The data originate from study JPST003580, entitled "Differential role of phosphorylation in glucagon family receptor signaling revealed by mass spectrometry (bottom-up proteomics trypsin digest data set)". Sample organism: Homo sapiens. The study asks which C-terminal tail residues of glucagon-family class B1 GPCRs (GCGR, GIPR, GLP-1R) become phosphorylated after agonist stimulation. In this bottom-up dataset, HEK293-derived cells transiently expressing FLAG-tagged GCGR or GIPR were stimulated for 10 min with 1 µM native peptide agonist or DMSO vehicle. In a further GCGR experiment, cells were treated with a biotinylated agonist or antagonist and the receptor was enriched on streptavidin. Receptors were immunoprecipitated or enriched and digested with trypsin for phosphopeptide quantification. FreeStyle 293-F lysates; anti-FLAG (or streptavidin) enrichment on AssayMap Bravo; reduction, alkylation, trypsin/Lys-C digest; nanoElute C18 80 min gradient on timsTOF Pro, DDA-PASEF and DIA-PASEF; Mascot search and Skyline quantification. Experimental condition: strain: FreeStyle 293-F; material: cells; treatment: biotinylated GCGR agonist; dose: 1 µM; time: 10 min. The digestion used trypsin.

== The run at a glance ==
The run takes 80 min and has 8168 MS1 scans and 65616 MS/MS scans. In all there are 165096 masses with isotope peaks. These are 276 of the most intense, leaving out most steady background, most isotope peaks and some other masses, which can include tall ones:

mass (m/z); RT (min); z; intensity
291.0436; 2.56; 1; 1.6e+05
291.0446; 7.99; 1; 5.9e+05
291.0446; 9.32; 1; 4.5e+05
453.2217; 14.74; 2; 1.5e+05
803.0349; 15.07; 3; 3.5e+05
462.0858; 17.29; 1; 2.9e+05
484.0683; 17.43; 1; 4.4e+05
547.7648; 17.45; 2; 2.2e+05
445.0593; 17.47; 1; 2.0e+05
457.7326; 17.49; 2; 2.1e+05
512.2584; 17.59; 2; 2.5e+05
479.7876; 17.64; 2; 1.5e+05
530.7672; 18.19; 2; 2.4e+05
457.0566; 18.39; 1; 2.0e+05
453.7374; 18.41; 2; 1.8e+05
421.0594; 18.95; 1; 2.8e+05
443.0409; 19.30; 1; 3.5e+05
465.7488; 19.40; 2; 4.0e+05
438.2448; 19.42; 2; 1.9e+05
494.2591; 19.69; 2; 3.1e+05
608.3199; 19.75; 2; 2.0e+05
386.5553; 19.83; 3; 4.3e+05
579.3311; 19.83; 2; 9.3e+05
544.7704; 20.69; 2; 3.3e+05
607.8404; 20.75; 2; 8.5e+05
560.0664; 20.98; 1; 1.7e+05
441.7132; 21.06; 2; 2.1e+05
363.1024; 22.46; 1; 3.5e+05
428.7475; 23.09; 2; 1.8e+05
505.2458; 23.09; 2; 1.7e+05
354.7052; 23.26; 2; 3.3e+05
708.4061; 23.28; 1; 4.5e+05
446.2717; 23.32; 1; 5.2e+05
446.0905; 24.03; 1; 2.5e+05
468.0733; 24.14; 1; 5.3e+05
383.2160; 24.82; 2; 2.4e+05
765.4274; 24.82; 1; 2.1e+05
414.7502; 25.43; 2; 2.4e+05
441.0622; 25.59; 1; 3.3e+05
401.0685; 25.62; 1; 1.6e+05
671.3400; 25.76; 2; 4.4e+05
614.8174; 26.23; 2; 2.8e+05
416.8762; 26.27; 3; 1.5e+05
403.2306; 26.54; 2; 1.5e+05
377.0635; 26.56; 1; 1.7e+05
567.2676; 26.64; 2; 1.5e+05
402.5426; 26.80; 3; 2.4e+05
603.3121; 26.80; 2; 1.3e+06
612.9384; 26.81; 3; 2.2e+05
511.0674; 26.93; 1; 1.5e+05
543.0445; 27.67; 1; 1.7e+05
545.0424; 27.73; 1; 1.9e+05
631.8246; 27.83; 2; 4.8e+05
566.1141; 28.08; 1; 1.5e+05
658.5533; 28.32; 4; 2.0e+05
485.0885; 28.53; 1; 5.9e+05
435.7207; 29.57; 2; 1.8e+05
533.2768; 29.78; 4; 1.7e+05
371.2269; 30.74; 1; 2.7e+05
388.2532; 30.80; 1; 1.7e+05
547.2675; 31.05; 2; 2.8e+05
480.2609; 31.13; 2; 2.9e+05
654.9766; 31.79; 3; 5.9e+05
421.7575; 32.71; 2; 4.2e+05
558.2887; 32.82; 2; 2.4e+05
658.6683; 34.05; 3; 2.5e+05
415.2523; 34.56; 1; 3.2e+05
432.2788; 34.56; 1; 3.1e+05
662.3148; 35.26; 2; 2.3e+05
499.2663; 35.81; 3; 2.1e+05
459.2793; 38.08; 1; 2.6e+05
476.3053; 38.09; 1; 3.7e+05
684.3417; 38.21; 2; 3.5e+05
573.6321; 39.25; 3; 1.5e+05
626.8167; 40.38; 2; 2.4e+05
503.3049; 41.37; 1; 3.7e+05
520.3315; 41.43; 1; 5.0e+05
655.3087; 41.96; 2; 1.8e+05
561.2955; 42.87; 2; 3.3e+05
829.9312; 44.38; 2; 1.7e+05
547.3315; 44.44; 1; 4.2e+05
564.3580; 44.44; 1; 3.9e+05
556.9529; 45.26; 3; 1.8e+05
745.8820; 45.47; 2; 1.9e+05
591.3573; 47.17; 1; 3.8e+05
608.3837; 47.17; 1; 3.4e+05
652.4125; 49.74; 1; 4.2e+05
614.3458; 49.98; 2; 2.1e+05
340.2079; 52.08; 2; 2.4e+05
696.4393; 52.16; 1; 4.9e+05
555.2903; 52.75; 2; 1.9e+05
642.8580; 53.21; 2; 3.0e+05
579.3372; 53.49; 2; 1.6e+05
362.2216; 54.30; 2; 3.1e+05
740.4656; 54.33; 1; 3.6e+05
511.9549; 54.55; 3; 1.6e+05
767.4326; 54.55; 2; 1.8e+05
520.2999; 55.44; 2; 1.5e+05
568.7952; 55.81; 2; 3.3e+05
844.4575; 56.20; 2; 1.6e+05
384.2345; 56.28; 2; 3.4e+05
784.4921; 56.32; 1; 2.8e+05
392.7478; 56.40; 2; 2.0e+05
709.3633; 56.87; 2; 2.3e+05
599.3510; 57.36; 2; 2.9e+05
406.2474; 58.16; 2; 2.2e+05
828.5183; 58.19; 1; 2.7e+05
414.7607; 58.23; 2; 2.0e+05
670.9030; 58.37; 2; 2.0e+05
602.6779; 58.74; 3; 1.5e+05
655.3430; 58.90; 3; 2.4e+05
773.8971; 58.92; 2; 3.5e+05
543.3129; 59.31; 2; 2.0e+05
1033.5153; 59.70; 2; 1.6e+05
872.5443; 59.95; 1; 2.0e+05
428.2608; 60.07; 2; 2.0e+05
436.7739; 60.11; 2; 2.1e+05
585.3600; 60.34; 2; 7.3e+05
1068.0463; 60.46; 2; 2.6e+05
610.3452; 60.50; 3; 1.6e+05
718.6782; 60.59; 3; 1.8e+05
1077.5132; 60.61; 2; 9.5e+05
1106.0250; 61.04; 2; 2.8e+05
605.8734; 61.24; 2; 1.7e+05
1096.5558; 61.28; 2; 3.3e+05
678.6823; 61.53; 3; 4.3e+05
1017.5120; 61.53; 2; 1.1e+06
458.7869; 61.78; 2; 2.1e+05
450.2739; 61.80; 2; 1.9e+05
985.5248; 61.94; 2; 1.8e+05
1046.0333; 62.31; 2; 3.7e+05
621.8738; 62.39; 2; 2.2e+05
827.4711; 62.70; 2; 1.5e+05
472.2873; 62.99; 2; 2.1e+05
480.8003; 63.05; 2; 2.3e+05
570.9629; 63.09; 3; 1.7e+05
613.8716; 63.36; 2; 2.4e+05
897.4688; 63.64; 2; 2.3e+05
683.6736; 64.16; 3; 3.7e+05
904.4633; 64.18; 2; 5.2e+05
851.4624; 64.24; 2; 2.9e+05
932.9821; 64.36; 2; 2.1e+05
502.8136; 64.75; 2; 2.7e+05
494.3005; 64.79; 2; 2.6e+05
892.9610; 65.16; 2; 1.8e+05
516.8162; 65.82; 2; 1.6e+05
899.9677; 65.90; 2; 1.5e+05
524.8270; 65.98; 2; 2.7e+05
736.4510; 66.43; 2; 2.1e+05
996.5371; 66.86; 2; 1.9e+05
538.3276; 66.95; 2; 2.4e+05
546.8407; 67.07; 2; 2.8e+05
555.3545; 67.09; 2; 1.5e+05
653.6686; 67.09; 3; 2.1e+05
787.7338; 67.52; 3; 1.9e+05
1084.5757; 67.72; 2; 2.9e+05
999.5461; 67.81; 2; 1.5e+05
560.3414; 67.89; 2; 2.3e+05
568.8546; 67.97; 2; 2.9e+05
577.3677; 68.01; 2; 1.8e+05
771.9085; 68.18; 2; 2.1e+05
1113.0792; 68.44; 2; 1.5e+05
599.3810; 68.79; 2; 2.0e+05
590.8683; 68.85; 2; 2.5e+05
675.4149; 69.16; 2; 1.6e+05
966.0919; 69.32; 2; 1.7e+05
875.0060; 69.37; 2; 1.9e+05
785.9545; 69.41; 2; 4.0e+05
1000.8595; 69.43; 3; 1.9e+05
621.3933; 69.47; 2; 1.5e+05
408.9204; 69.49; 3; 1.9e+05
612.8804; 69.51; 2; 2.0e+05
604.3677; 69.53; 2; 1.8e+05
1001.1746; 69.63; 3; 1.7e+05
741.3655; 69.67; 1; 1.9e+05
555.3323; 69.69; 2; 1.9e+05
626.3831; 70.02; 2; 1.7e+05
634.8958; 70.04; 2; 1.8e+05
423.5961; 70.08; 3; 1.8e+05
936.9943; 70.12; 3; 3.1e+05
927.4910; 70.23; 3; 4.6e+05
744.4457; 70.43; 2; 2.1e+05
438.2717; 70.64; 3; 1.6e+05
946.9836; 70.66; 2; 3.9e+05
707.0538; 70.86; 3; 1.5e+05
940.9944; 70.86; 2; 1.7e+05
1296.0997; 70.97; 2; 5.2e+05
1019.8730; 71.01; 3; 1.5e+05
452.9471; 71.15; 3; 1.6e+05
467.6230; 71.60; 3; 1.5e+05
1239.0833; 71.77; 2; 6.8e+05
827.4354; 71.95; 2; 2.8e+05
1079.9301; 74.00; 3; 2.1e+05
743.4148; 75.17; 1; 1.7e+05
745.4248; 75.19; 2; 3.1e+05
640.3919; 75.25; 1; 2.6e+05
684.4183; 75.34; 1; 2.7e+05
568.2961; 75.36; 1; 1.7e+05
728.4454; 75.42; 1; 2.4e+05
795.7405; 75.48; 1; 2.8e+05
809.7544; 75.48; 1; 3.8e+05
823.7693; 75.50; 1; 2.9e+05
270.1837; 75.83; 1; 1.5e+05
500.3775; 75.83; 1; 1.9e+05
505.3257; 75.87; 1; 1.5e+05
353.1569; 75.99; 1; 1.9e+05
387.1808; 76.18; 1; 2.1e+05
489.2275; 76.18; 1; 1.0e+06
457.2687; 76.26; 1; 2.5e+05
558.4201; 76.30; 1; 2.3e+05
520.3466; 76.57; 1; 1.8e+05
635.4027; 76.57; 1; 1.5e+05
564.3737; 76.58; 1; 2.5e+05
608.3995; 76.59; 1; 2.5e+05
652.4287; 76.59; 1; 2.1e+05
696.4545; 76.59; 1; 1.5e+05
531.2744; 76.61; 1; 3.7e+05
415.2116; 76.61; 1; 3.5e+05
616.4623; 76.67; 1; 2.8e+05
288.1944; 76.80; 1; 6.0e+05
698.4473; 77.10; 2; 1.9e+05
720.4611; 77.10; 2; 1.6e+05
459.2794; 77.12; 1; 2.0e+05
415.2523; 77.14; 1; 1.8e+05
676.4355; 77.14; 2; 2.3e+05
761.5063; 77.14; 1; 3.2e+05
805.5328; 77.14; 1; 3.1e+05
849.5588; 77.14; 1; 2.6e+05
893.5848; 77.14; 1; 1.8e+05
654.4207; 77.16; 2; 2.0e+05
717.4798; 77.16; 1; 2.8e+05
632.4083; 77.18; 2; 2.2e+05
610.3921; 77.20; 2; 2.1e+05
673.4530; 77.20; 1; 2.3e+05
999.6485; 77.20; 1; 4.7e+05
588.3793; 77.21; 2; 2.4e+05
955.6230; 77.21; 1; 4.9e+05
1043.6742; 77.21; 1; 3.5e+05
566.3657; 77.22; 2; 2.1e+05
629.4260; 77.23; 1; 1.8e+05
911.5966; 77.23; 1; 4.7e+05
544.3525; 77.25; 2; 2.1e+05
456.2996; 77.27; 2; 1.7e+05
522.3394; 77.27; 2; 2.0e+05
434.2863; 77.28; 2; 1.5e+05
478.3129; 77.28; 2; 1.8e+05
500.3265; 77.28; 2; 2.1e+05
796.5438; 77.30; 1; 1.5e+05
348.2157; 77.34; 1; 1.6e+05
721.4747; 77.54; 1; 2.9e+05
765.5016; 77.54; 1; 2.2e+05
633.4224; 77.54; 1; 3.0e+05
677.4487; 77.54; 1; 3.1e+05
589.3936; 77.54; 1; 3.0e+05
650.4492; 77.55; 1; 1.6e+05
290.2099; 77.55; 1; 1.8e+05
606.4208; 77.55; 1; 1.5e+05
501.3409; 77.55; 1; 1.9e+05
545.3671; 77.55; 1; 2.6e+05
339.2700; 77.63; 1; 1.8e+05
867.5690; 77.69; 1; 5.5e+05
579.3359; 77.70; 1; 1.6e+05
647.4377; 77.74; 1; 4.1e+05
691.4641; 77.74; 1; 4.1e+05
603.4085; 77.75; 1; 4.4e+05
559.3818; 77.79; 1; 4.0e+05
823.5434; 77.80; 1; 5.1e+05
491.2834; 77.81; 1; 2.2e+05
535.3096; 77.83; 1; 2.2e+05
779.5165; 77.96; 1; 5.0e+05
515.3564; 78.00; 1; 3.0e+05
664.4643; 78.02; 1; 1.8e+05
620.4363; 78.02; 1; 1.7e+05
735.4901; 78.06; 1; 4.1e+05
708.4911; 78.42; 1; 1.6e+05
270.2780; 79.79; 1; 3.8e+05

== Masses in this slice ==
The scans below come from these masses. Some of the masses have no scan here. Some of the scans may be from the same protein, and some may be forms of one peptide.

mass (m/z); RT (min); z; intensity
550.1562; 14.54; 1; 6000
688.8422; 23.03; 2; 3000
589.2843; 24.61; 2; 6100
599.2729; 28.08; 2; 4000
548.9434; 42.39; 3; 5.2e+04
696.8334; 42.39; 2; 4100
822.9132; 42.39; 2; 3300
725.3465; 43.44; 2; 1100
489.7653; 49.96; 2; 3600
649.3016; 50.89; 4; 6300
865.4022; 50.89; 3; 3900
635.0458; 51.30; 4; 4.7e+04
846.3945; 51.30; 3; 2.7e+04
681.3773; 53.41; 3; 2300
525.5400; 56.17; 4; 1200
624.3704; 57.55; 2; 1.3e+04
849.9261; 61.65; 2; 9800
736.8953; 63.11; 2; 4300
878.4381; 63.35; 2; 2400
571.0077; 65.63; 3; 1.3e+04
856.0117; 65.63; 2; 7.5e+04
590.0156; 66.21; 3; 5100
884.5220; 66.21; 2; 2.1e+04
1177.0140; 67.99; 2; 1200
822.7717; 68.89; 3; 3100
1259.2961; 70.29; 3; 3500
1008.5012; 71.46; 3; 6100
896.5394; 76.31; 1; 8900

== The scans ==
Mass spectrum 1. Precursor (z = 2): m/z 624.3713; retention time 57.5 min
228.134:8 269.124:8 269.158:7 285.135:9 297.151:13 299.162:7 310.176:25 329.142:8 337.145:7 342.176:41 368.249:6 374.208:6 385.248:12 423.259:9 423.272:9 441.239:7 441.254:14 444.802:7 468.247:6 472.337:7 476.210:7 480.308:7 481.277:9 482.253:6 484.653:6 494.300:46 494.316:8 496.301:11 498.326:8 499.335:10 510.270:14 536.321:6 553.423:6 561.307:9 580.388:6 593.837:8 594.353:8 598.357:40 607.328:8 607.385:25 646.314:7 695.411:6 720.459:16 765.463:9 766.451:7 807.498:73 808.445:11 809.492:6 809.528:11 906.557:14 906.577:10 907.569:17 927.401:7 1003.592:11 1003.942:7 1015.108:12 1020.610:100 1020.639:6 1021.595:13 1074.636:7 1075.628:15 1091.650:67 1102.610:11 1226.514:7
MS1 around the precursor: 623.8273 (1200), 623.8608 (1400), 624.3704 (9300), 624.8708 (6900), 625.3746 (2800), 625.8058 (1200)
Peaks accounted for: 228.13 b2, 310.18 y2, 342.18 b3, 423.26 y3, 441.24 b4, 494.30 y4, 510.27 b5-H2O, 607.39 y5, 720.46 y6, 807.50 y7, 808.45 b8-NH3, 906.56 y8, 1003.59 y9-NH3, 1020.61 y9, 1074.64 y10-NH3, 1091.65 y10
Best match: [+57.0215]-VANVSLLALYK
Chance of being right: 90%
Could also be: none
From: Small ribosomal subunit protein uS12 (RPS23, P62266)

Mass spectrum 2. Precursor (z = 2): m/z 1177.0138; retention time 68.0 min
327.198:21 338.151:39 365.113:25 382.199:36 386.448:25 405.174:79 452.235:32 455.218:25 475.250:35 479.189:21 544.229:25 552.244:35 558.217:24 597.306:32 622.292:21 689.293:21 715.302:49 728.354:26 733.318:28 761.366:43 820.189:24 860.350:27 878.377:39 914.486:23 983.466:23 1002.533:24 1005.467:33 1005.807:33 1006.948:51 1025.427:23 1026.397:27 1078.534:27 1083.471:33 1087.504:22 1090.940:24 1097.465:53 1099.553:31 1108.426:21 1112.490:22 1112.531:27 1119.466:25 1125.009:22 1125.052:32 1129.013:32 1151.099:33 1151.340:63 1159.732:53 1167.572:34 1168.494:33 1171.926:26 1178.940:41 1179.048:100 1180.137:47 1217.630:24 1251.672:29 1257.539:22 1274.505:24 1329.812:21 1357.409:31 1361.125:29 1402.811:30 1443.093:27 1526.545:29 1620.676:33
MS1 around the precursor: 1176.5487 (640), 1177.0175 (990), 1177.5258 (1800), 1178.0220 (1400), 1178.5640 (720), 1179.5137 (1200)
Peaks accounted for: 405.17 b4-H2O, 715.30 b6-H2O, 733.32 b6, 761.37 y7, 878.38 b7-H2O, 1025.43 b8, 1168.49 p-NH3++, 1257.54 y11, 1620.68 y14
Best match: TAYSYFYEAFEGYDSIDSPK
Chance of being right: 60%
Could also be: none
From: 26S proteasome non-ATPase regulatory subunit 11 (PSMD11, O00231), if the peptide is right

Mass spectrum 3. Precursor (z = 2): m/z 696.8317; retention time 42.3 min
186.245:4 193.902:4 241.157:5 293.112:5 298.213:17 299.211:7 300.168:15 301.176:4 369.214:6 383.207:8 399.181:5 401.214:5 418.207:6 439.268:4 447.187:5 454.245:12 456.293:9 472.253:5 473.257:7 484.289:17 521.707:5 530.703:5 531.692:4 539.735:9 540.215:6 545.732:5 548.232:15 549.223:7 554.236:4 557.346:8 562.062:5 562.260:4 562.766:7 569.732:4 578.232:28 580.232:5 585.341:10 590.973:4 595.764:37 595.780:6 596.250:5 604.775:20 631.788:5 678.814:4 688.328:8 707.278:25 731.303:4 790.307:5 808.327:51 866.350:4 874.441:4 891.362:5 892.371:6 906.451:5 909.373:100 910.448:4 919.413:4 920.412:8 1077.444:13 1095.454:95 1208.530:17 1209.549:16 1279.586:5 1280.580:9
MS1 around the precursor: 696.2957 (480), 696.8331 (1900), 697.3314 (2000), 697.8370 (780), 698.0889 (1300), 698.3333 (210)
Peaks accounted for: 298.21 b3, 418.21 y3, 472.25 internal AIWT, 484.29 b4, 548.23 y8++, 557.35 a5, 578.23 y4, 585.34 b5, 595.76 y9-H2O++, 596.25 y9-NH3++, 604.78 y9++, 631.79 y10-NH3++, 688.33 p-NH3++, 707.28 y5, 790.31 y6-H2O, 808.33 y6, 891.36 y7-H2O, 909.37 y7, 1077.44 y8-H2O, 1095.45 y8, 1208.53 y9, 1279.59 y10
Best match: IAIWTTEC[+57.0215]ENR
Chance of being right: 99%
Could also be: none
From: Eukaryotic translation initiation factor 4E (EIF4E, P06730)

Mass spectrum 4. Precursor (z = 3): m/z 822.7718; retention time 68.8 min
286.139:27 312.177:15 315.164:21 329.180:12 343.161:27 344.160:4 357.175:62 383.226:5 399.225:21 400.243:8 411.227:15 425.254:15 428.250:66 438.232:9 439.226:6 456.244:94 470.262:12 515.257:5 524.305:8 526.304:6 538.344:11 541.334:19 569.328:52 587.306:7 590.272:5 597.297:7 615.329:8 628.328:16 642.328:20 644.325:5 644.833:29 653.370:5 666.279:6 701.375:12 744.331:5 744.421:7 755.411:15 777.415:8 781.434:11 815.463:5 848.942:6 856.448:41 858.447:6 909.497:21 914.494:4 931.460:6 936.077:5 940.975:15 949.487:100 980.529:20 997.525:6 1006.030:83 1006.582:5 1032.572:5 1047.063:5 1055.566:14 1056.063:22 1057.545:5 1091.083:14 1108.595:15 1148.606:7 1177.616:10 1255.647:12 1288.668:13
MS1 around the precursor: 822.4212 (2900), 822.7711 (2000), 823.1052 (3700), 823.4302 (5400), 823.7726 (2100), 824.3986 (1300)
Peaks accounted for: 286.14 b3, 312.18 y2, 329.18 a4, 343.16 internal GDAV, 344.16 internal GTGQ, 357.18 b4, 399.23 internal DAVI, 425.25 y3, 428.25 a5, 438.23 b5-H2O, 456.24 b5, 470.26 internal QDLL, 538.34 y4, 541.33 a6, 569.33 b6, 628.33 y10++, 653.37 y5, 755.41 b7, 777.42 y13++, 781.43 y6, 856.45 y15++, 909.50 y7, 940.98 y16-NH3++, 949.49 y16++, 980.53 y8, 997.53 y17-NH3++, 1006.03 y17++, 1047.06 y18-NH3++, 1055.57 y18++, 1056.06 y18++ iso1, 1091.08 y19++, 1108.60 y9, 1148.61 y20++, 1255.65 y10
Best match: LGDAVIWGTGQLFQAQQDLLHR
Chance of being right: 99%
Could also be: none
From: Nuclear pore complex protein Nup160 (NUP160, Q12769)

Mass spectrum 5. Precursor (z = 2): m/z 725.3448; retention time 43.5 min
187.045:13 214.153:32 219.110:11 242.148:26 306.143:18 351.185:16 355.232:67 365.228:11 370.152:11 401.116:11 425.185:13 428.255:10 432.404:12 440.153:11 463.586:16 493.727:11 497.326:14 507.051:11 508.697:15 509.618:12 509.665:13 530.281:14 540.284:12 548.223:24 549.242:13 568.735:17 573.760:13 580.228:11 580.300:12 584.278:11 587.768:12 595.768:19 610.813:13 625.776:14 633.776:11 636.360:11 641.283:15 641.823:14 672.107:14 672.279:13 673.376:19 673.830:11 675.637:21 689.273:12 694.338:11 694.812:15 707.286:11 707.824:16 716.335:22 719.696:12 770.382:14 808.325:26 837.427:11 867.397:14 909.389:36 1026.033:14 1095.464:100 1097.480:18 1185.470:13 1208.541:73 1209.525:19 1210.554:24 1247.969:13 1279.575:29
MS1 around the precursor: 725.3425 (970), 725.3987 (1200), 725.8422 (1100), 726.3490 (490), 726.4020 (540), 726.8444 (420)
Compared with scan 3, this peptide measures about 57.03 Da heavier. Shared peaks include scan 3's y5, y6, y7, y8, y8++, y9 and y10. Moved by the same mass: scan 3's b3 to 355.23.
Peaks accounted for: 214.15 a2, 242.15 b2, 355.23 b3, 548.22 y8++, 595.77 y9-H2O++, 689.27 y5-H2O, 707.29 y5, 716.34 p-H2O++, 808.33 y6, 909.39 y7, 1095.46 y8, 1208.54 y9, 1279.58 y10
Best match: [+57.0215]-IAIWTTEC[+57.0215]ENR
Chance of being right: 85%
Could also be: none
From: Eukaryotic translation initiation factor 4E (EIF4E, P06730)

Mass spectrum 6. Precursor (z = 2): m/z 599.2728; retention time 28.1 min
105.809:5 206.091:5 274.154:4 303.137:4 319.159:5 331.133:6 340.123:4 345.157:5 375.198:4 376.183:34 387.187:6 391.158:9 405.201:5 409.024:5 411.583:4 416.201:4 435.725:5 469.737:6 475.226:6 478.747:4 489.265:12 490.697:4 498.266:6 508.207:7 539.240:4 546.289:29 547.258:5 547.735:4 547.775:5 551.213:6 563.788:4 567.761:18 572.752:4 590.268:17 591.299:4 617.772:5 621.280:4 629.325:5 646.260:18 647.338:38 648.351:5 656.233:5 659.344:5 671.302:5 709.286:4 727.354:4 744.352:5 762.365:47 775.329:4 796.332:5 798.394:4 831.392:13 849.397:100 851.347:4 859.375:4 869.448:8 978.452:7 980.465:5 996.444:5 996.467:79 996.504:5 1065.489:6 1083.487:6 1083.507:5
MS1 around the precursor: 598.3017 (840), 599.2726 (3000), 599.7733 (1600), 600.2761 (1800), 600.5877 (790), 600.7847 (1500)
Peaks accounted for: 319.16 y3, 376.18 y4, 387.19 internal DTGL, 416.20 y9-H2O++, 489.27 y5, 546.29 y6, 551.21 b5, 590.27 p-H2O++, 629.33 y7-H2O, 647.34 y7, 709.29 b7, 744.35 y8-H2O, 762.37 y8, 831.39 y9-H2O, 849.40 y9, 978.45 y10-H2O, 996.47 y10, 1065.49 y11-H2O, 1083.49 y11
Best match: [+57.0215]-GSFSDTGLGDGK
Chance of being right: 85%
Could also be: none
From: Thyroid hormone receptor-associated protein 3 (THRAP3, Q9Y2W1)

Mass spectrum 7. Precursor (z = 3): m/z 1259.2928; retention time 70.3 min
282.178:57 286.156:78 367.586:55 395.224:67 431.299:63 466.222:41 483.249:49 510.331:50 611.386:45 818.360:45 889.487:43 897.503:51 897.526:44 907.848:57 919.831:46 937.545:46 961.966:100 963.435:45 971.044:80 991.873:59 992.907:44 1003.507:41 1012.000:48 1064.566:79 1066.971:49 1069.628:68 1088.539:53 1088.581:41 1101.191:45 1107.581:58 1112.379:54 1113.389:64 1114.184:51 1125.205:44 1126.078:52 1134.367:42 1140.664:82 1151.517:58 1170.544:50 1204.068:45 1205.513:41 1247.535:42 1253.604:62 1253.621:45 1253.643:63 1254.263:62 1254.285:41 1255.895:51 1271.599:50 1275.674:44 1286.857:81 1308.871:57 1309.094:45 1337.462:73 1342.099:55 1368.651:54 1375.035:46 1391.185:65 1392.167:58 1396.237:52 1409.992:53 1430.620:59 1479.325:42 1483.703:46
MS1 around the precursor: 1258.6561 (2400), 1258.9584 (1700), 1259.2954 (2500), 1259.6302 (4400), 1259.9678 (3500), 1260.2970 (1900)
Peaks accounted for: 282.18 b3, 466.22 b5-NH3, 483.25 b5, 897.50 y17++, 1069.63 y9, 1140.66 y10, 1253.60 p-NH3+++, 1430.62 b15
Best match: APISNPGMSEAGNFGGNSFM[+15.9949]PAN[+0.9840]GLTVAQNQVLNLIK
Chance of being right: 25%
Could also be: APISNPGM[+15.9949]SEAGNFGGNSFMPAN[+0.9840]GLTVAQNQVLNLIK - 20%
Same sequence; the site is what is uncertain.
From: Replication protein A 32 kDa subunit (RPA2, P15927), if the peptide is right

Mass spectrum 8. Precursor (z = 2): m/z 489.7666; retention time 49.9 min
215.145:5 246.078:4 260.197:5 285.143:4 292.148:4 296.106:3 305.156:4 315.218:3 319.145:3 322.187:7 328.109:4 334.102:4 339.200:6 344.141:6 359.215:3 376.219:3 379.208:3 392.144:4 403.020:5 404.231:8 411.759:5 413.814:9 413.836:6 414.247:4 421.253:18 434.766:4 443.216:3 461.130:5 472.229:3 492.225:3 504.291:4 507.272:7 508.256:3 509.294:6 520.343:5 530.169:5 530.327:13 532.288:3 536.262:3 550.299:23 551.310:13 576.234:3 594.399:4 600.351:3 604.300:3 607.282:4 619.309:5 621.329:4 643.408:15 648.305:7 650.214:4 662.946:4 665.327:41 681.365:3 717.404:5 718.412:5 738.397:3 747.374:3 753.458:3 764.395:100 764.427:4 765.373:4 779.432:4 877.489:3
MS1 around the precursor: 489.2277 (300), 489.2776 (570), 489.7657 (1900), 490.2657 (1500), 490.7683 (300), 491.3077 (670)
Peaks accounted for: 322.19 y2, 404.23 y3-NH3, 421.25 y3, 443.22 internal VDEV, 532.29 y4-H2O, 550.30 y4, 648.31 y5-NH3, 665.33 y5, 747.37 y6-NH3, 764.40 y6
Best match: TLVDEVFR
Chance of being right: 99%
Could also be: none
From: Replication protein A 32 kDa subunit (RPA2, P15927)

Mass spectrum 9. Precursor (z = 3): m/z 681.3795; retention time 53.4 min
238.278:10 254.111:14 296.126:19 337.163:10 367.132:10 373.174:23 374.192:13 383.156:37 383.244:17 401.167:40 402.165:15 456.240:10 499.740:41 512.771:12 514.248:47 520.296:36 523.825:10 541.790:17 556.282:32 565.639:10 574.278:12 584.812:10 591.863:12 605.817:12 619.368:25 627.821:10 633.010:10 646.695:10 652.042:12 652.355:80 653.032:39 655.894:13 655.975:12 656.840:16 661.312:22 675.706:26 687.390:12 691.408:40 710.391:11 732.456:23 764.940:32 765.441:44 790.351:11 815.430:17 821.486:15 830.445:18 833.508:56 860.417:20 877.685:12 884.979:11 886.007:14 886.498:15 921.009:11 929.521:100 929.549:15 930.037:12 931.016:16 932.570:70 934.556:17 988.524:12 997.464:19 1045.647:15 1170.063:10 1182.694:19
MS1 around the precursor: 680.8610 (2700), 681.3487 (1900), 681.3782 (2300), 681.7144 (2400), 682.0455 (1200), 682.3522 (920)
Peaks accounted for: 254.11 b3-H2O, 337.16 internal AQH, 373.17 a4, 374.19 internal VHH, 383.16 b4-H2O, 383.24 y3, 401.17 b4, 514.25 b5, 520.30 y4, 591.86 y10++, 619.37 y5, 655.89 y11++, 661.31 b6, 675.71 p-NH3+++, 691.41 y12++, 732.46 y6, 764.94 y13++, 765.44 y13++ iso1, 821.49 y14++, 830.45 b15++, 833.51 y7, 860.42 b8, 886.01 y15++, 921.01 y16-NH3++, 929.52 y16++, 932.57 y8, 997.46 b9, 1045.65 y9, 1182.69 y10
Best match: SPSELFAQHIVTIVHHVK
Chance of being right: 99%
Could also be: none
From: Thyroid hormone receptor-associated protein 3 (THRAP3, Q9Y2W1)

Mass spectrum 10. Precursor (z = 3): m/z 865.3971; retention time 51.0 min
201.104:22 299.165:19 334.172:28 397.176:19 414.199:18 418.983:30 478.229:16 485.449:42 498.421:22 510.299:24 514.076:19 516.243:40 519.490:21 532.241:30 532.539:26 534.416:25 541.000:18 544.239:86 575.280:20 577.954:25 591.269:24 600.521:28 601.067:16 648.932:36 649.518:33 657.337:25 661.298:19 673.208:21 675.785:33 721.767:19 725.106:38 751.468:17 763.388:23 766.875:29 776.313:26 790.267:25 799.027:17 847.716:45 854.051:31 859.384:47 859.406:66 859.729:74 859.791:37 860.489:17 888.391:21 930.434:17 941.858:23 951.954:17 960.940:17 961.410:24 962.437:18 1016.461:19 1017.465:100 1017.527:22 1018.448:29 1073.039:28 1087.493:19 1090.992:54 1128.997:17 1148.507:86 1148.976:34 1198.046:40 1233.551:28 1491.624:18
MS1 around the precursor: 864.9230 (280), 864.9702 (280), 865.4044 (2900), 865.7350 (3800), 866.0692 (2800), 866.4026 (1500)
Peaks accounted for: 397.18 b4-NH3, 414.20 b4, 532.24 y9++, 544.24 b5-NH3, 657.34 b6-NH3, 661.30 y5, 776.31 y6, 859.38 p-H2O+++, 859.73 p-NH3+++, 960.94 y16++, 1016.46 b18-NH3++, 1017.47 y17++, 1090.99 y18++, 1148.51 y19++, 1198.05 y20++, 1233.55 y21++
Best match: QAVDFLSNEGH[+57.0215]IYSTVDDDHFK
Chance of being right: 35%
Could also be: QAVDFLSNE[+57.0215]GHIYSTVDDDHFK - 5%
Same sequence; the site is what is uncertain.
From: Replication protein A 32 kDa subunit (RPA2, P15927), if the peptide is right

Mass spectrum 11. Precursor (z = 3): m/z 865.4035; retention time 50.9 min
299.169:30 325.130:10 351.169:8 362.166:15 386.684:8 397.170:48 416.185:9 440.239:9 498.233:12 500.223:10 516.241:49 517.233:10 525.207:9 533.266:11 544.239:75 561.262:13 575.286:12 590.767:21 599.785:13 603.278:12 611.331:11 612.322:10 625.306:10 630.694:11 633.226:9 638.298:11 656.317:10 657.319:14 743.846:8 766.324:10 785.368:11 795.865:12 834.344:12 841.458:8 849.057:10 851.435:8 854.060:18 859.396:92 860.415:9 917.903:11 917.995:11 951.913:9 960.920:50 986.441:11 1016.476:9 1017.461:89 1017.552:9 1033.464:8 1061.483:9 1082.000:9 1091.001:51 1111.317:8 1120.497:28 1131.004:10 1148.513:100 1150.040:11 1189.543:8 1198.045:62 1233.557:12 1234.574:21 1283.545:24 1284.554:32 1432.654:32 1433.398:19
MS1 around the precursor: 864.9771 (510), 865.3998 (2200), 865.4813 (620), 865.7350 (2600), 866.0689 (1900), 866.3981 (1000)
Peaks accounted for: 299.17 b3, 397.17 b4-NH3, 517.23 y8++, 544.24 b5-NH3, 561.26 b5, 590.77 b11-H2O++, 599.79 b11++, 603.28 y4, 656.32 b12++, 657.32 b6-NH3, 795.87 y13++, 859.40 p-H2O+++, 951.91 y16-H2O++, 960.92 y16++, 986.44 b9-H2O, 1017.46 y17++, 1033.46 y8, 1061.48 b10, 1082.00 y18-H2O++, 1091.00 y18++, 1120.50 y9, 1148.51 y19++, 1189.54 y20-NH3++, 1198.05 y20++, 1233.56 y21++, 1283.55 y10, 1284.55 y10 iso1
Best match: QAVDFLSNEGHIYSTVDDDH[+57.0215]FK
Chance of being right: 55%
Could also be: QAVDFLSNEGHIYSTVDDD[+57.0215]HFK - 10%
Same sequence; the site is what is uncertain.
From: Replication protein A 32 kDa subunit (RPA2, P15927), if the peptide is right

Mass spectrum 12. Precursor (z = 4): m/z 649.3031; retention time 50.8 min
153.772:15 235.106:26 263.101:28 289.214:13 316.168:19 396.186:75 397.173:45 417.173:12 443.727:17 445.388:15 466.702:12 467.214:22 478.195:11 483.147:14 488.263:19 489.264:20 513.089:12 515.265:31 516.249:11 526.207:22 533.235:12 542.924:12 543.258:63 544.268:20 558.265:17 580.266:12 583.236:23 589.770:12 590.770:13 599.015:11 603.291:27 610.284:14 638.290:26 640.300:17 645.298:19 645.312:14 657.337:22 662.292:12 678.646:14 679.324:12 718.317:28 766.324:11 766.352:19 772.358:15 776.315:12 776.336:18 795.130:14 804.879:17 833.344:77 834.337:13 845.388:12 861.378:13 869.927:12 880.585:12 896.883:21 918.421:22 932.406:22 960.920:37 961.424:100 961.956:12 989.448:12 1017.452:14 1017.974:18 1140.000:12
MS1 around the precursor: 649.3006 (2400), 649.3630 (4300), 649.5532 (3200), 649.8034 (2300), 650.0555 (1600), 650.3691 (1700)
Peaks accounted for: 396.19 b4-H2O, 397.17 b4-NH3, 417.17 y6++, 466.70 y7++, 488.26 y3, 543.26 b5-H2O, 590.77 b11-H2O++, 603.29 y4, 657.34 b6-NH3, 678.65 y17+++, 718.32 y5, 772.36 b14-H2O++, 833.34 y6, 932.41 y7, 960.92 y16++, 1017.45 y17++, 1140.00 y19-NH3++
Best match: QAVDFLSNEGHIYSTVDDDH[+57.0215]FK
Chance of being right: 35%
Could also be: none
From: Replication protein A 32 kDa subunit (RPA2, P15927), if the peptide is right

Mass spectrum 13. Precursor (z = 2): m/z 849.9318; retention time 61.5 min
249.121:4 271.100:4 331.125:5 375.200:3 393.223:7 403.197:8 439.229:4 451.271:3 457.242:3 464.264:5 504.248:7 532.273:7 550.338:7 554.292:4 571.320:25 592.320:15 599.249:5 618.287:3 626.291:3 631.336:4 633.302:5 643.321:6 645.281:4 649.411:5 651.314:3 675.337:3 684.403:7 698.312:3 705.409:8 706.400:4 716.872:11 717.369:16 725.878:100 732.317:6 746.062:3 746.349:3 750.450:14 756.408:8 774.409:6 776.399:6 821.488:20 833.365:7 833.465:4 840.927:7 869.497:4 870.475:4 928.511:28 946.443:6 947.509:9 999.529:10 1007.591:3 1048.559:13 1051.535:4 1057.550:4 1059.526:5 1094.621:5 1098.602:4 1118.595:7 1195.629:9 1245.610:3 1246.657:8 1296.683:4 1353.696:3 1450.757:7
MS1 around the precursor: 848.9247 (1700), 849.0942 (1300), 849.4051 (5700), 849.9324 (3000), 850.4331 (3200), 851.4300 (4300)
Peaks accounted for: 249.12 b2, 393.22 y3, 403.20 b4, 457.24 internal TNQI, 464.26 y4, 504.25 b5, 592.32 y5, 618.29 internal PGTFTN, 633.30 b6-H2O, 651.31 b6, 705.41 y6, 716.87 y13-H2O++, 717.37 y13-NH3++, 725.88 y13++, 776.40 y14++, 833.47 y7, 840.93 p-H2O++, 947.51 y8, 1048.56 y9, 1195.63 y10, 1296.68 y11, 1353.70 y12, 1450.76 y13
Best match: FTPGTFTNQIQAAFR
Chance of being right: 99%
Could also be: none
From: Small ribosomal subunit protein uS2 (RPSA, P08865)
Likely interfering peptide: SENLGQGDKPDYFSSVATVVYLR (3+), giving 331.13 b3, 451.27 y3, 550.34 y4, 750.45 y6, 821.49 y7, 1007.59 y9, 1094.62 y10

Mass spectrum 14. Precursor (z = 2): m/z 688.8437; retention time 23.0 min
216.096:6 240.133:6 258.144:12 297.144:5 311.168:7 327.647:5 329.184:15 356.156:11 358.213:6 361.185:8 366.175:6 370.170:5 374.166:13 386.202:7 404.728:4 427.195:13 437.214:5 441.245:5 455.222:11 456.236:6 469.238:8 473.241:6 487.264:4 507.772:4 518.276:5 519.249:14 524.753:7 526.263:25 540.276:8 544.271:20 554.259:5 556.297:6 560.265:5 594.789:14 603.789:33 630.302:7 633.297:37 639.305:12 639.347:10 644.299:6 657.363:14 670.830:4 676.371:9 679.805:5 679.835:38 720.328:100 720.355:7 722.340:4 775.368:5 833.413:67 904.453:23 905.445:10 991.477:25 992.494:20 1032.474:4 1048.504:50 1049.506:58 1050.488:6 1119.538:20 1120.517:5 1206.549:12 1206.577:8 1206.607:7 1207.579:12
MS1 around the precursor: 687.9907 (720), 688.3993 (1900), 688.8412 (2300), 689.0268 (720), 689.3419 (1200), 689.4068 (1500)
Peaks accounted for: 216.10 internal SAG, 240.13 b3-H2O, 258.14 b3, 311.17 b4-H2O, 329.18 b4, 361.19 y3, 386.20 b5, 455.22 b6-H2O, 473.24 b6, 519.25 y5, 524.75 y11++, 526.26 b7-H2O, 544.27 b7, 560.27 y12++, 594.79 y13-H2O++, 603.79 y13++, 630.30 y14-H2O++, 633.30 y6, 639.31 y14++, 639.35 b8-H2O, 657.36 b8, 679.84 p-H2O++, 720.33 y7, 833.41 y8, 904.45 y9, 991.48 y10, 1048.50 y11, 1049.51 y11 iso1, 1119.54 y12, 1206.58 y13, 1207.58 y13 iso1
Best match: VASAGSAISNASGER
Chance of being right: 99%
Could also be: none
From: E3 ubiquitin-protein ligase MIB1 (MIB1, Q86YT6)

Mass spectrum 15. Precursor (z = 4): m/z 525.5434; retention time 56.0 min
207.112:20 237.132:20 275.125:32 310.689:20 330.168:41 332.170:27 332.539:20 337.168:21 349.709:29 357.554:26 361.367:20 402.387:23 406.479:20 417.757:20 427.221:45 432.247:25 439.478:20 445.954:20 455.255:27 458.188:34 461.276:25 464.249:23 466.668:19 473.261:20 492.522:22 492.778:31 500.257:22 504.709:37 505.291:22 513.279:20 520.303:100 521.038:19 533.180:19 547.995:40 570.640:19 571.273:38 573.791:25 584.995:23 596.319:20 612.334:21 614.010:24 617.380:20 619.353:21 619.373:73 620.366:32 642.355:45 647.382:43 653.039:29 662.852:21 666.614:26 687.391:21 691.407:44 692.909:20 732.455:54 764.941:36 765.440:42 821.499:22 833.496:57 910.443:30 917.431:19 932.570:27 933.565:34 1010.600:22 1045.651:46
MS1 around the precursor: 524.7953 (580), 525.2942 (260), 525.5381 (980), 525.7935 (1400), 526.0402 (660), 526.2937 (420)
Relative to scan 9, this peptide measures about 57.03 Da heavier. Shared peaks include that scan's y5, y6, y7, y8, y9, y12++, y13++ and y14++. Moved by the same mass: that scan's b4 to 458.19, b5 to 571.27, b8 to 917.43.
Peaks accounted for: 330.17 internal SEL, 427.22 internal PSEL, 458.19 b4, 461.28 y12+++, 473.26 internal VHHV, 520.30 y4, 521.04 p-H2O++++, 548.00 y14+++, 571.27 b5, 619.37 y5, 647.38 y11-NH3++, 691.41 y12++, 732.46 y6, 764.94 y13++, 765.44 y13++ iso1, 821.50 y14++, 833.50 y7, 917.43 b8, 932.57 y8, 1045.65 y9
Best match: [+57.0215]-SPSELFAQHIVTIVHHVK
Chance of being right: 65%
Could also be: none
From: Thyroid hormone receptor-associated protein 3 (THRAP3, Q9Y2W1), if the peptide is right

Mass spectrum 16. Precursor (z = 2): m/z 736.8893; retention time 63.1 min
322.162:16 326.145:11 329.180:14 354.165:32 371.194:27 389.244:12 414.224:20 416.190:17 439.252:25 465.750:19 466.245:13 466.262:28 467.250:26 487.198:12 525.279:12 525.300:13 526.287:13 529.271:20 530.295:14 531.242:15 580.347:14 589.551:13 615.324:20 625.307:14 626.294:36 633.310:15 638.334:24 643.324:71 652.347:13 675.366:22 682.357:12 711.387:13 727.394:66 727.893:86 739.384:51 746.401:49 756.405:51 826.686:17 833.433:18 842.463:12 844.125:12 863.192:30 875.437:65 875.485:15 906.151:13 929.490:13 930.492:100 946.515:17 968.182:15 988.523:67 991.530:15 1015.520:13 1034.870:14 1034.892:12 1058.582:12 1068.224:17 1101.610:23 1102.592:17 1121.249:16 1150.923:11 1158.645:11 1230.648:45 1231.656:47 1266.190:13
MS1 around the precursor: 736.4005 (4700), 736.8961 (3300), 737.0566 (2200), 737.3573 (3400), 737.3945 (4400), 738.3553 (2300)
Peaks accounted for: 354.17 b3-H2O, 389.24 y3, 467.25 b4-H2O, 633.31 y5, 727.39 b6, 727.89 p-H2O++, 746.40 y6, 875.44 y7, 988.52 y8, 1101.61 y9, 1230.65 y10, 1231.66 y10 iso1
Best match: Q[+0.9840]IEILELEDLEK
Chance of being right: 75%
Could also be: QIEILELEDLEK picked at isotope +1 - 20%
The extra dalton could be deamidation or an isotope peak.
From: Nuclear pore complex protein Nup160 (NUP160, Q12769)

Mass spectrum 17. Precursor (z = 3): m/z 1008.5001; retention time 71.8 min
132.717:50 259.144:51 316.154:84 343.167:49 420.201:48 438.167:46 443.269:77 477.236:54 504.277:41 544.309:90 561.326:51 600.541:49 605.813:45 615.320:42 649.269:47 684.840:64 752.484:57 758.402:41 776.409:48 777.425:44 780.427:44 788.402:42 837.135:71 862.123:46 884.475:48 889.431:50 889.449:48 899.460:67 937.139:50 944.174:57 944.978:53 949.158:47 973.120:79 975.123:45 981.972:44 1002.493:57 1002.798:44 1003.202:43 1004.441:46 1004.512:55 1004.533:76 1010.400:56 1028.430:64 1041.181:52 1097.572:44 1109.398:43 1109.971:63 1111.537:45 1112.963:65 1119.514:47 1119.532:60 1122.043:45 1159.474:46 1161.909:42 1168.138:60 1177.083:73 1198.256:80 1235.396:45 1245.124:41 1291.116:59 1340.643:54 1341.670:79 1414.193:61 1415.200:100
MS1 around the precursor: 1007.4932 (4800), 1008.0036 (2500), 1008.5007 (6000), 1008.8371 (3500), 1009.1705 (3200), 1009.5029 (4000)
Peaks accounted for: 443.27 b4, 544.31 b5, 758.40 y7-H2O, 776.41 y7, 944.98 y16-H2O++, 1002.49 p-H2O+++, 1004.53 y9, 1119.53 y10, 1291.12 y22++, 1340.64 y23++, 1414.19 y24++
Best match: PVFVTEITDDLHFYVQDVETGTQLEK
Chance of being right: 45%
Could also be: none
From: Staphylococcal nuclease domain-containing protein 1 (SND1, Q7KZF4), if the peptide is right

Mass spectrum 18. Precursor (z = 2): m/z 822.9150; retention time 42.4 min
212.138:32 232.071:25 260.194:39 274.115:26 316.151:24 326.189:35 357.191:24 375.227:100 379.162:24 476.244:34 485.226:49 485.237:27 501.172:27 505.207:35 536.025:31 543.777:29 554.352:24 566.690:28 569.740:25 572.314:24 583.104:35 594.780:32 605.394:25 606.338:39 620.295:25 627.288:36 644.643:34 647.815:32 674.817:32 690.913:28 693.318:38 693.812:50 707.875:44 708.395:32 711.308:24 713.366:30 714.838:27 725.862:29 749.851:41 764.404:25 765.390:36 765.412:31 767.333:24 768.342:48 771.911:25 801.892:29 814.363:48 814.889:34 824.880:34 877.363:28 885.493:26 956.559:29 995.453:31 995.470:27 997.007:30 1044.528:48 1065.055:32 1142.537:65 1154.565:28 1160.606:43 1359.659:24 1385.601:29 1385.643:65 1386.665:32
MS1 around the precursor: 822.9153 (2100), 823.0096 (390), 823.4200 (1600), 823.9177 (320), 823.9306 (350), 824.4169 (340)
Peaks accounted for: 232.07 b2, 260.19 y2, 375.23 y3, 485.23 b4, 627.29 b11-NH3++, 693.32 b12++, 749.85 b13++, 764.40 y6, 768.34 b7, 995.47 b9, 1142.54 b10, 1160.61 y10, 1385.64 b12
Best match: AC[+57.0215]PRPEGLNFQDLK
Chance of being right: 99%
Could also be: none
From: Replication protein A 32 kDa subunit (RPA2, P15927)

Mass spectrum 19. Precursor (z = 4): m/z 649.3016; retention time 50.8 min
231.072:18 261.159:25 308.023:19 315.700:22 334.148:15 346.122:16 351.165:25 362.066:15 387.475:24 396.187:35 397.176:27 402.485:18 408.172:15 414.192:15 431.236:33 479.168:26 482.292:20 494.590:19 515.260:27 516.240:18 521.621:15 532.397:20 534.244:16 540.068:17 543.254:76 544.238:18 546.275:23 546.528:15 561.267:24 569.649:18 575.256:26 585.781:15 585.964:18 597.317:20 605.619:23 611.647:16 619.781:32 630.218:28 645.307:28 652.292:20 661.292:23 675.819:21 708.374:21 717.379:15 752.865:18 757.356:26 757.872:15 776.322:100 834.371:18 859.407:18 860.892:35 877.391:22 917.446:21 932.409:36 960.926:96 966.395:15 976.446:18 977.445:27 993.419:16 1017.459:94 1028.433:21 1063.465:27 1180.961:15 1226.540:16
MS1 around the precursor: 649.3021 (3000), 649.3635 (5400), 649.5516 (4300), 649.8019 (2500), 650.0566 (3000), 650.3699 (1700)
Peaks accounted for: 261.16 internal FL, 396.19 b4-H2O, 397.18 b4-NH3, 414.19 b4, 431.24 y3, 543.25 b5-H2O, 544.24 b5-NH3, 546.28 y4, 561.27 b5, 619.78 b11-NH3++, 661.29 y5, 675.82 b12-H2O++, 757.36 b13-H2O++, 776.32 y6, 960.93 y16++, 976.45 y8, 1017.46 y17++, 1063.47 y9, 1226.54 y10
Best match: QAVDFLSNEGH[+57.0215]IYSTVDDDHFK
Chance of being right: 35%
Could also be: none
From: Replication protein A 32 kDa subunit (RPA2, P15927), if the peptide is right

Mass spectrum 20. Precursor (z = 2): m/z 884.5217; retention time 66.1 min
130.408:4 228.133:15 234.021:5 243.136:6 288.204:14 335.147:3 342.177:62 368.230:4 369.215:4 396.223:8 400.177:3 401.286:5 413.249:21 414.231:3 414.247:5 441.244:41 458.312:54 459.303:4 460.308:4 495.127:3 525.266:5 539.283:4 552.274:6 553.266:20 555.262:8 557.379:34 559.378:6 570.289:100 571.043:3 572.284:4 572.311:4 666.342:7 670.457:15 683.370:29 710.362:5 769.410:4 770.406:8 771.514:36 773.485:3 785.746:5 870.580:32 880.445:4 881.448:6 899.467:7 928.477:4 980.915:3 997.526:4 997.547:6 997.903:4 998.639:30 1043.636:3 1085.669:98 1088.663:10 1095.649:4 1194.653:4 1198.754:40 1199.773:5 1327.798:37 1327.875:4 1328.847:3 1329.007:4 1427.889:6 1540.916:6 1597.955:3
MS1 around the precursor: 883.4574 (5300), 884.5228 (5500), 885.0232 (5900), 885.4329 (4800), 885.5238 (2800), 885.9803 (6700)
Peaks accounted for: 228.13 b2, 243.14 internal EI, 288.20 y2, 342.18 b3, 401.29 y3, 413.25 a4, 441.24 b4, 458.31 y4, 552.27 b5-H2O, 553.27 b5-NH3, 557.38 y5, 570.29 b5, 666.34 b6-NH3, 670.46 y6, 683.37 b6, 770.41 b7, 771.51 y7, 870.58 y8, 880.45 b8-H2O, 881.45 b8-NH3, 997.53 b9, 998.64 y9, 1085.67 y10, 1194.65 b11-NH3, 1198.75 y11, 1327.80 y12, 1540.92 y14, 1597.96 y15
Best match: [+57.0215]-IGNVEISQVTIVGIIR
Chance of being right: 85%
Could also be: none
From: Replication protein A 32 kDa subunit (RPA2, P15927)

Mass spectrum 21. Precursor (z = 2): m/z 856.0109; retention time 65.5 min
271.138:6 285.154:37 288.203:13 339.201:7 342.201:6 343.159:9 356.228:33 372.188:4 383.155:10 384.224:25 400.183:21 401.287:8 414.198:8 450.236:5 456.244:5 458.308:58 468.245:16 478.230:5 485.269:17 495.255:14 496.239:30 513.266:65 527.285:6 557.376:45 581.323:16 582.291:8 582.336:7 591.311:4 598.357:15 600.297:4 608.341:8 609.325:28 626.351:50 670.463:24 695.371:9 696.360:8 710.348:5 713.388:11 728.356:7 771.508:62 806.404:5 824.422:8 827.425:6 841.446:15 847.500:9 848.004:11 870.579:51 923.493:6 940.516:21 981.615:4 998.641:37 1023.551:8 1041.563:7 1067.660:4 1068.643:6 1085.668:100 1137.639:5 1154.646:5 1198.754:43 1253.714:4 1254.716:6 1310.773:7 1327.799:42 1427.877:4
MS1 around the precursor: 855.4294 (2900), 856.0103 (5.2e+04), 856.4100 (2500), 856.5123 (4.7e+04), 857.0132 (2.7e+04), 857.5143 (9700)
Relative to scan 20, this peptide measures about 57.02 Da lighter. Recurring here: that scan's y5, y6, y7, y8, y9, y10, y11 and y12. Shifted by that mass: that scan's b3 to 285.15, b4 to 384.22, b5 to 513.27, b6 to 626.35, b7 to 713.39.
Peaks accounted for: 285.15 b3, 288.20 y2, 342.20 internal VEI, 343.16 internal NVE, 356.23 a4, 384.22 b4, 400.18 internal GNVE, 401.29 y3, 456.24 internal NVEI, 458.31 y4, 485.27 a5, 495.26 b5-H2O, 496.24 b5-NH3, 513.27 b5, 557.38 y5, 598.36 a6, 608.34 b6-H2O, 609.33 b6-NH3, 626.35 b6, 670.46 y6, 695.37 b7-H2O, 696.36 b7-NH3, 713.39 b7, 771.51 y7, 824.42 b8-NH3, 841.45 b8, 847.50 p-NH3++, 848.00 p-NH3++ iso1, 870.58 y8, 923.49 b9-NH3, 940.52 b9, 981.62 y9-NH3, 998.64 y9, 1023.55 b10-H2O, 1041.56 b10, 1067.66 y10-H2O, 1068.64 y10-NH3, 1085.67 y10, 1154.65 b11, 1198.75 y11, 1253.71 b12, 1254.72 b12 iso1, 1310.77 y12-NH3, 1327.80 y12
Best match: IGNVEISQVTIVGIIR
Chance of being right: 99%
Could also be: none
From: Replication protein A 32 kDa subunit (RPA2, P15927)

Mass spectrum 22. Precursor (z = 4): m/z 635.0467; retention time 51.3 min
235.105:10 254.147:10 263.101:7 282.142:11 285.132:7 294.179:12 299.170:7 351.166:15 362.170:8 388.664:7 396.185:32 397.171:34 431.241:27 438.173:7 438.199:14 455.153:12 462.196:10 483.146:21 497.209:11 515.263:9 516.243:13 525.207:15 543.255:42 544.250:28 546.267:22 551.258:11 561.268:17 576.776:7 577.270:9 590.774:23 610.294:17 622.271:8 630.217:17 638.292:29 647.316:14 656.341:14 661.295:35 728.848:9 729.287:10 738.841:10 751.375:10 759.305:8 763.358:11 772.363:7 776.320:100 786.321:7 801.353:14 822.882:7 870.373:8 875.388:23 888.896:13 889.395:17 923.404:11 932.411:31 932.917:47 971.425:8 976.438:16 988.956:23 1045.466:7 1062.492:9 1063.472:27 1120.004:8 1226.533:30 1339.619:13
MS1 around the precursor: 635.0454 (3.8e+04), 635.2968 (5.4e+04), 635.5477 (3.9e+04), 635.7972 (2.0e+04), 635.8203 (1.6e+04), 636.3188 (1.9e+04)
Peaks accounted for: 263.10 internal DF, 282.14 b3-NH3, 294.18 y2, 299.17 b3, 362.17 internal VDF, 388.66 y6++, 396.19 b4-H2O, 397.17 b4-NH3, 431.24 y3, 438.17 internal NEGH, 438.20 y7++, 483.15 internal DDDH, 543.26 b5-H2O, 546.27 y4, 561.27 b5, 590.77 b11-H2O++, 647.32 b12-H2O++, 656.34 b6-H2O, 661.30 y5, 728.85 b13-H2O++, 738.84 y12++, 772.36 b14-H2O++, 776.32 y6, 822.88 b15-H2O++, 875.39 y7, 888.90 y15++, 889.40 y15++ iso1, 923.40 y16-H2O++, 932.41 y16++, 932.92 y16++ iso1, 976.44 y8, 988.96 y17++, 1045.47 y9-H2O, 1062.49 y18++, 1063.47 y9, 1120.00 y19++, 1226.53 y10, 1339.62 y11
Best match: QAVDFLSNEGHIYSTVDDDHFK
Chance of being right: 99%
Could also be: none
From: Replication protein A 32 kDa subunit (RPA2, P15927)

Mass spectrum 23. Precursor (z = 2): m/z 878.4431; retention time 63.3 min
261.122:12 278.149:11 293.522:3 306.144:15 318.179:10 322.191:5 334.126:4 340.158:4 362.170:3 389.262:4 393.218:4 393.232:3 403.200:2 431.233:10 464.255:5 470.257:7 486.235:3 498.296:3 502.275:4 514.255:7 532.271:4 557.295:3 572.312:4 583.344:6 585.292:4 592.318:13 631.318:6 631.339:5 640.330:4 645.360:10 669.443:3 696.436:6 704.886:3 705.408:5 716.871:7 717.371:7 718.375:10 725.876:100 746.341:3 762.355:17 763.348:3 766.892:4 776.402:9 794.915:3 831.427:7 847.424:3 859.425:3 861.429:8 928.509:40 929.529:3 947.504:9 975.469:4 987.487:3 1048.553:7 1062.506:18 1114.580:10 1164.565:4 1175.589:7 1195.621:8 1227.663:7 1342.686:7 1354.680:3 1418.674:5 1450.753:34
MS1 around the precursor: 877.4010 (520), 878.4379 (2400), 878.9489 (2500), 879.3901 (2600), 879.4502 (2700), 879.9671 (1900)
Compared with scan 13, the neutral mass is about 57.02 Da heavier. Recurring here: scan 13's y5, y6, y8, y9, y10, y13, y13++ and y14++. Moved by the same mass: scan 13's b2 to 306.14.
Peaks accounted for: 278.15 a2, 306.14 b2, 322.19 y2, 393.22 y3, 403.20 b3, 464.26 y4, 592.32 y5, 640.33 y11-NH3++, 705.41 y6, 716.87 y13-H2O++, 717.37 y13-NH3++, 725.88 y13++, 776.40 y14++, 947.50 y8, 1048.55 y9, 1164.57 b10, 1195.62 y10, 1450.75 y13
Best match: [+57.0215]-FTPGTFTNQIQAAFR
Chance of being right: 90%
Could also be: none
From: Small ribosomal subunit protein uS2 (RPSA, P08865)

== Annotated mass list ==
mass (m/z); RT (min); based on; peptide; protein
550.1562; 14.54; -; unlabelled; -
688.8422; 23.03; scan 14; VASAGSAISNASGER; MIB1
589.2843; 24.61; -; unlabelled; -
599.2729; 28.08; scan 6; [+57.0215]-GSFSDTGLGDGK; THRAP3
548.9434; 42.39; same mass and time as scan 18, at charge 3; AC[+57.0215]PRPEGLNFQDLK; RPA2
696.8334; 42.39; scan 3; IAIWTTEC[+57.0215]ENR; EIF4E
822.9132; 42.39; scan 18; AC[+57.0215]PRPEGLNFQDLK; RPA2
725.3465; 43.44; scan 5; [+57.0215]-IAIWTTEC[+57.0215]ENR; EIF4E
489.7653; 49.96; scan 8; TLVDEVFR; RPA2
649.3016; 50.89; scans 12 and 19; QAVDFLSNEGHIYSTVDDDH[+57.0215]FK (only a guess); RPA2, if the peptide is right
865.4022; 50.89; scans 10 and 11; QAVDFLSNEGHIYSTVDDDH[+57.0215]FK (uncertain); RPA2, if the peptide is right
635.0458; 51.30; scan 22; QAVDFLSNEGHIYSTVDDDHFK; RPA2
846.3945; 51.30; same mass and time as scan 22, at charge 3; QAVDFLSNEGHIYSTVDDDHFK; RPA2
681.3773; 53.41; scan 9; SPSELFAQHIVTIVHHVK; THRAP3
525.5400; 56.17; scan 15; [+57.0215]-SPSELFAQHIVTIVHHVK (uncertain); THRAP3, if the peptide is right
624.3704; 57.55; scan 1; [+57.0215]-VANVSLLALYK; RPS23
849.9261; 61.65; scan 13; FTPGTFTNQIQAAFR; RPSA
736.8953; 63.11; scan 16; Q[+0.9840]IEILELEDLEK (uncertain); NUP160
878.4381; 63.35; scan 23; [+57.0215]-FTPGTFTNQIQAAFR; RPSA
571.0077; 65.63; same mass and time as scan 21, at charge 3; IGNVEISQVTIVGIIR; RPA2
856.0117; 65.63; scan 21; IGNVEISQVTIVGIIR; RPA2
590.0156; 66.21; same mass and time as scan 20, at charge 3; [+57.0215]-IGNVEISQVTIVGIIR; RPA2
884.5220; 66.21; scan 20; [+57.0215]-IGNVEISQVTIVGIIR; RPA2
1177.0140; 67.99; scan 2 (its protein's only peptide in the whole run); TAYSYFYEAFEGYDSIDSPK (uncertain); PSMD11, if the peptide is right (rests on one peptide)
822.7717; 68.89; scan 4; LGDAVIWGTGQLFQAQQDLLHR; NUP160
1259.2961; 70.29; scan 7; APISNPGMSEAGNFGGNSFM[+15.9949]PAN[+0.9840]GLTVAQNQVLNLIK (only a guess); RPA2, if the peptide is right
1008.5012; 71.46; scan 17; PVFVTEITDDLHFYVQDVETGTQLEK (only a guess); SND1, if the peptide is right
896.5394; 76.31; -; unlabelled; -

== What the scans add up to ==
- Scans 4 and 16: 2 peptides of Nuclear pore complex protein Nup160 (NUP160, Q12769). These scans cover residues 744-765 and 1174-1185 of its 1436 residues.
- Scans 6 and 9: 2 peptides of Thyroid hormone receptor-associated protein 3 (THRAP3, Q9Y2W1). These scans cover residues 376-387 and 622-639 of its 955 residues. Scan 15 may belong here too.
- Scans 8, 18, 20, 21 and 22: 4 peptides of Replication protein A 32 kDa subunit (RPA2, P15927). These scans cover residues 58-81, 218-231 and 244-265 of its 270 residues. Scans 7, 10, 11, 12 and 19 may belong here too.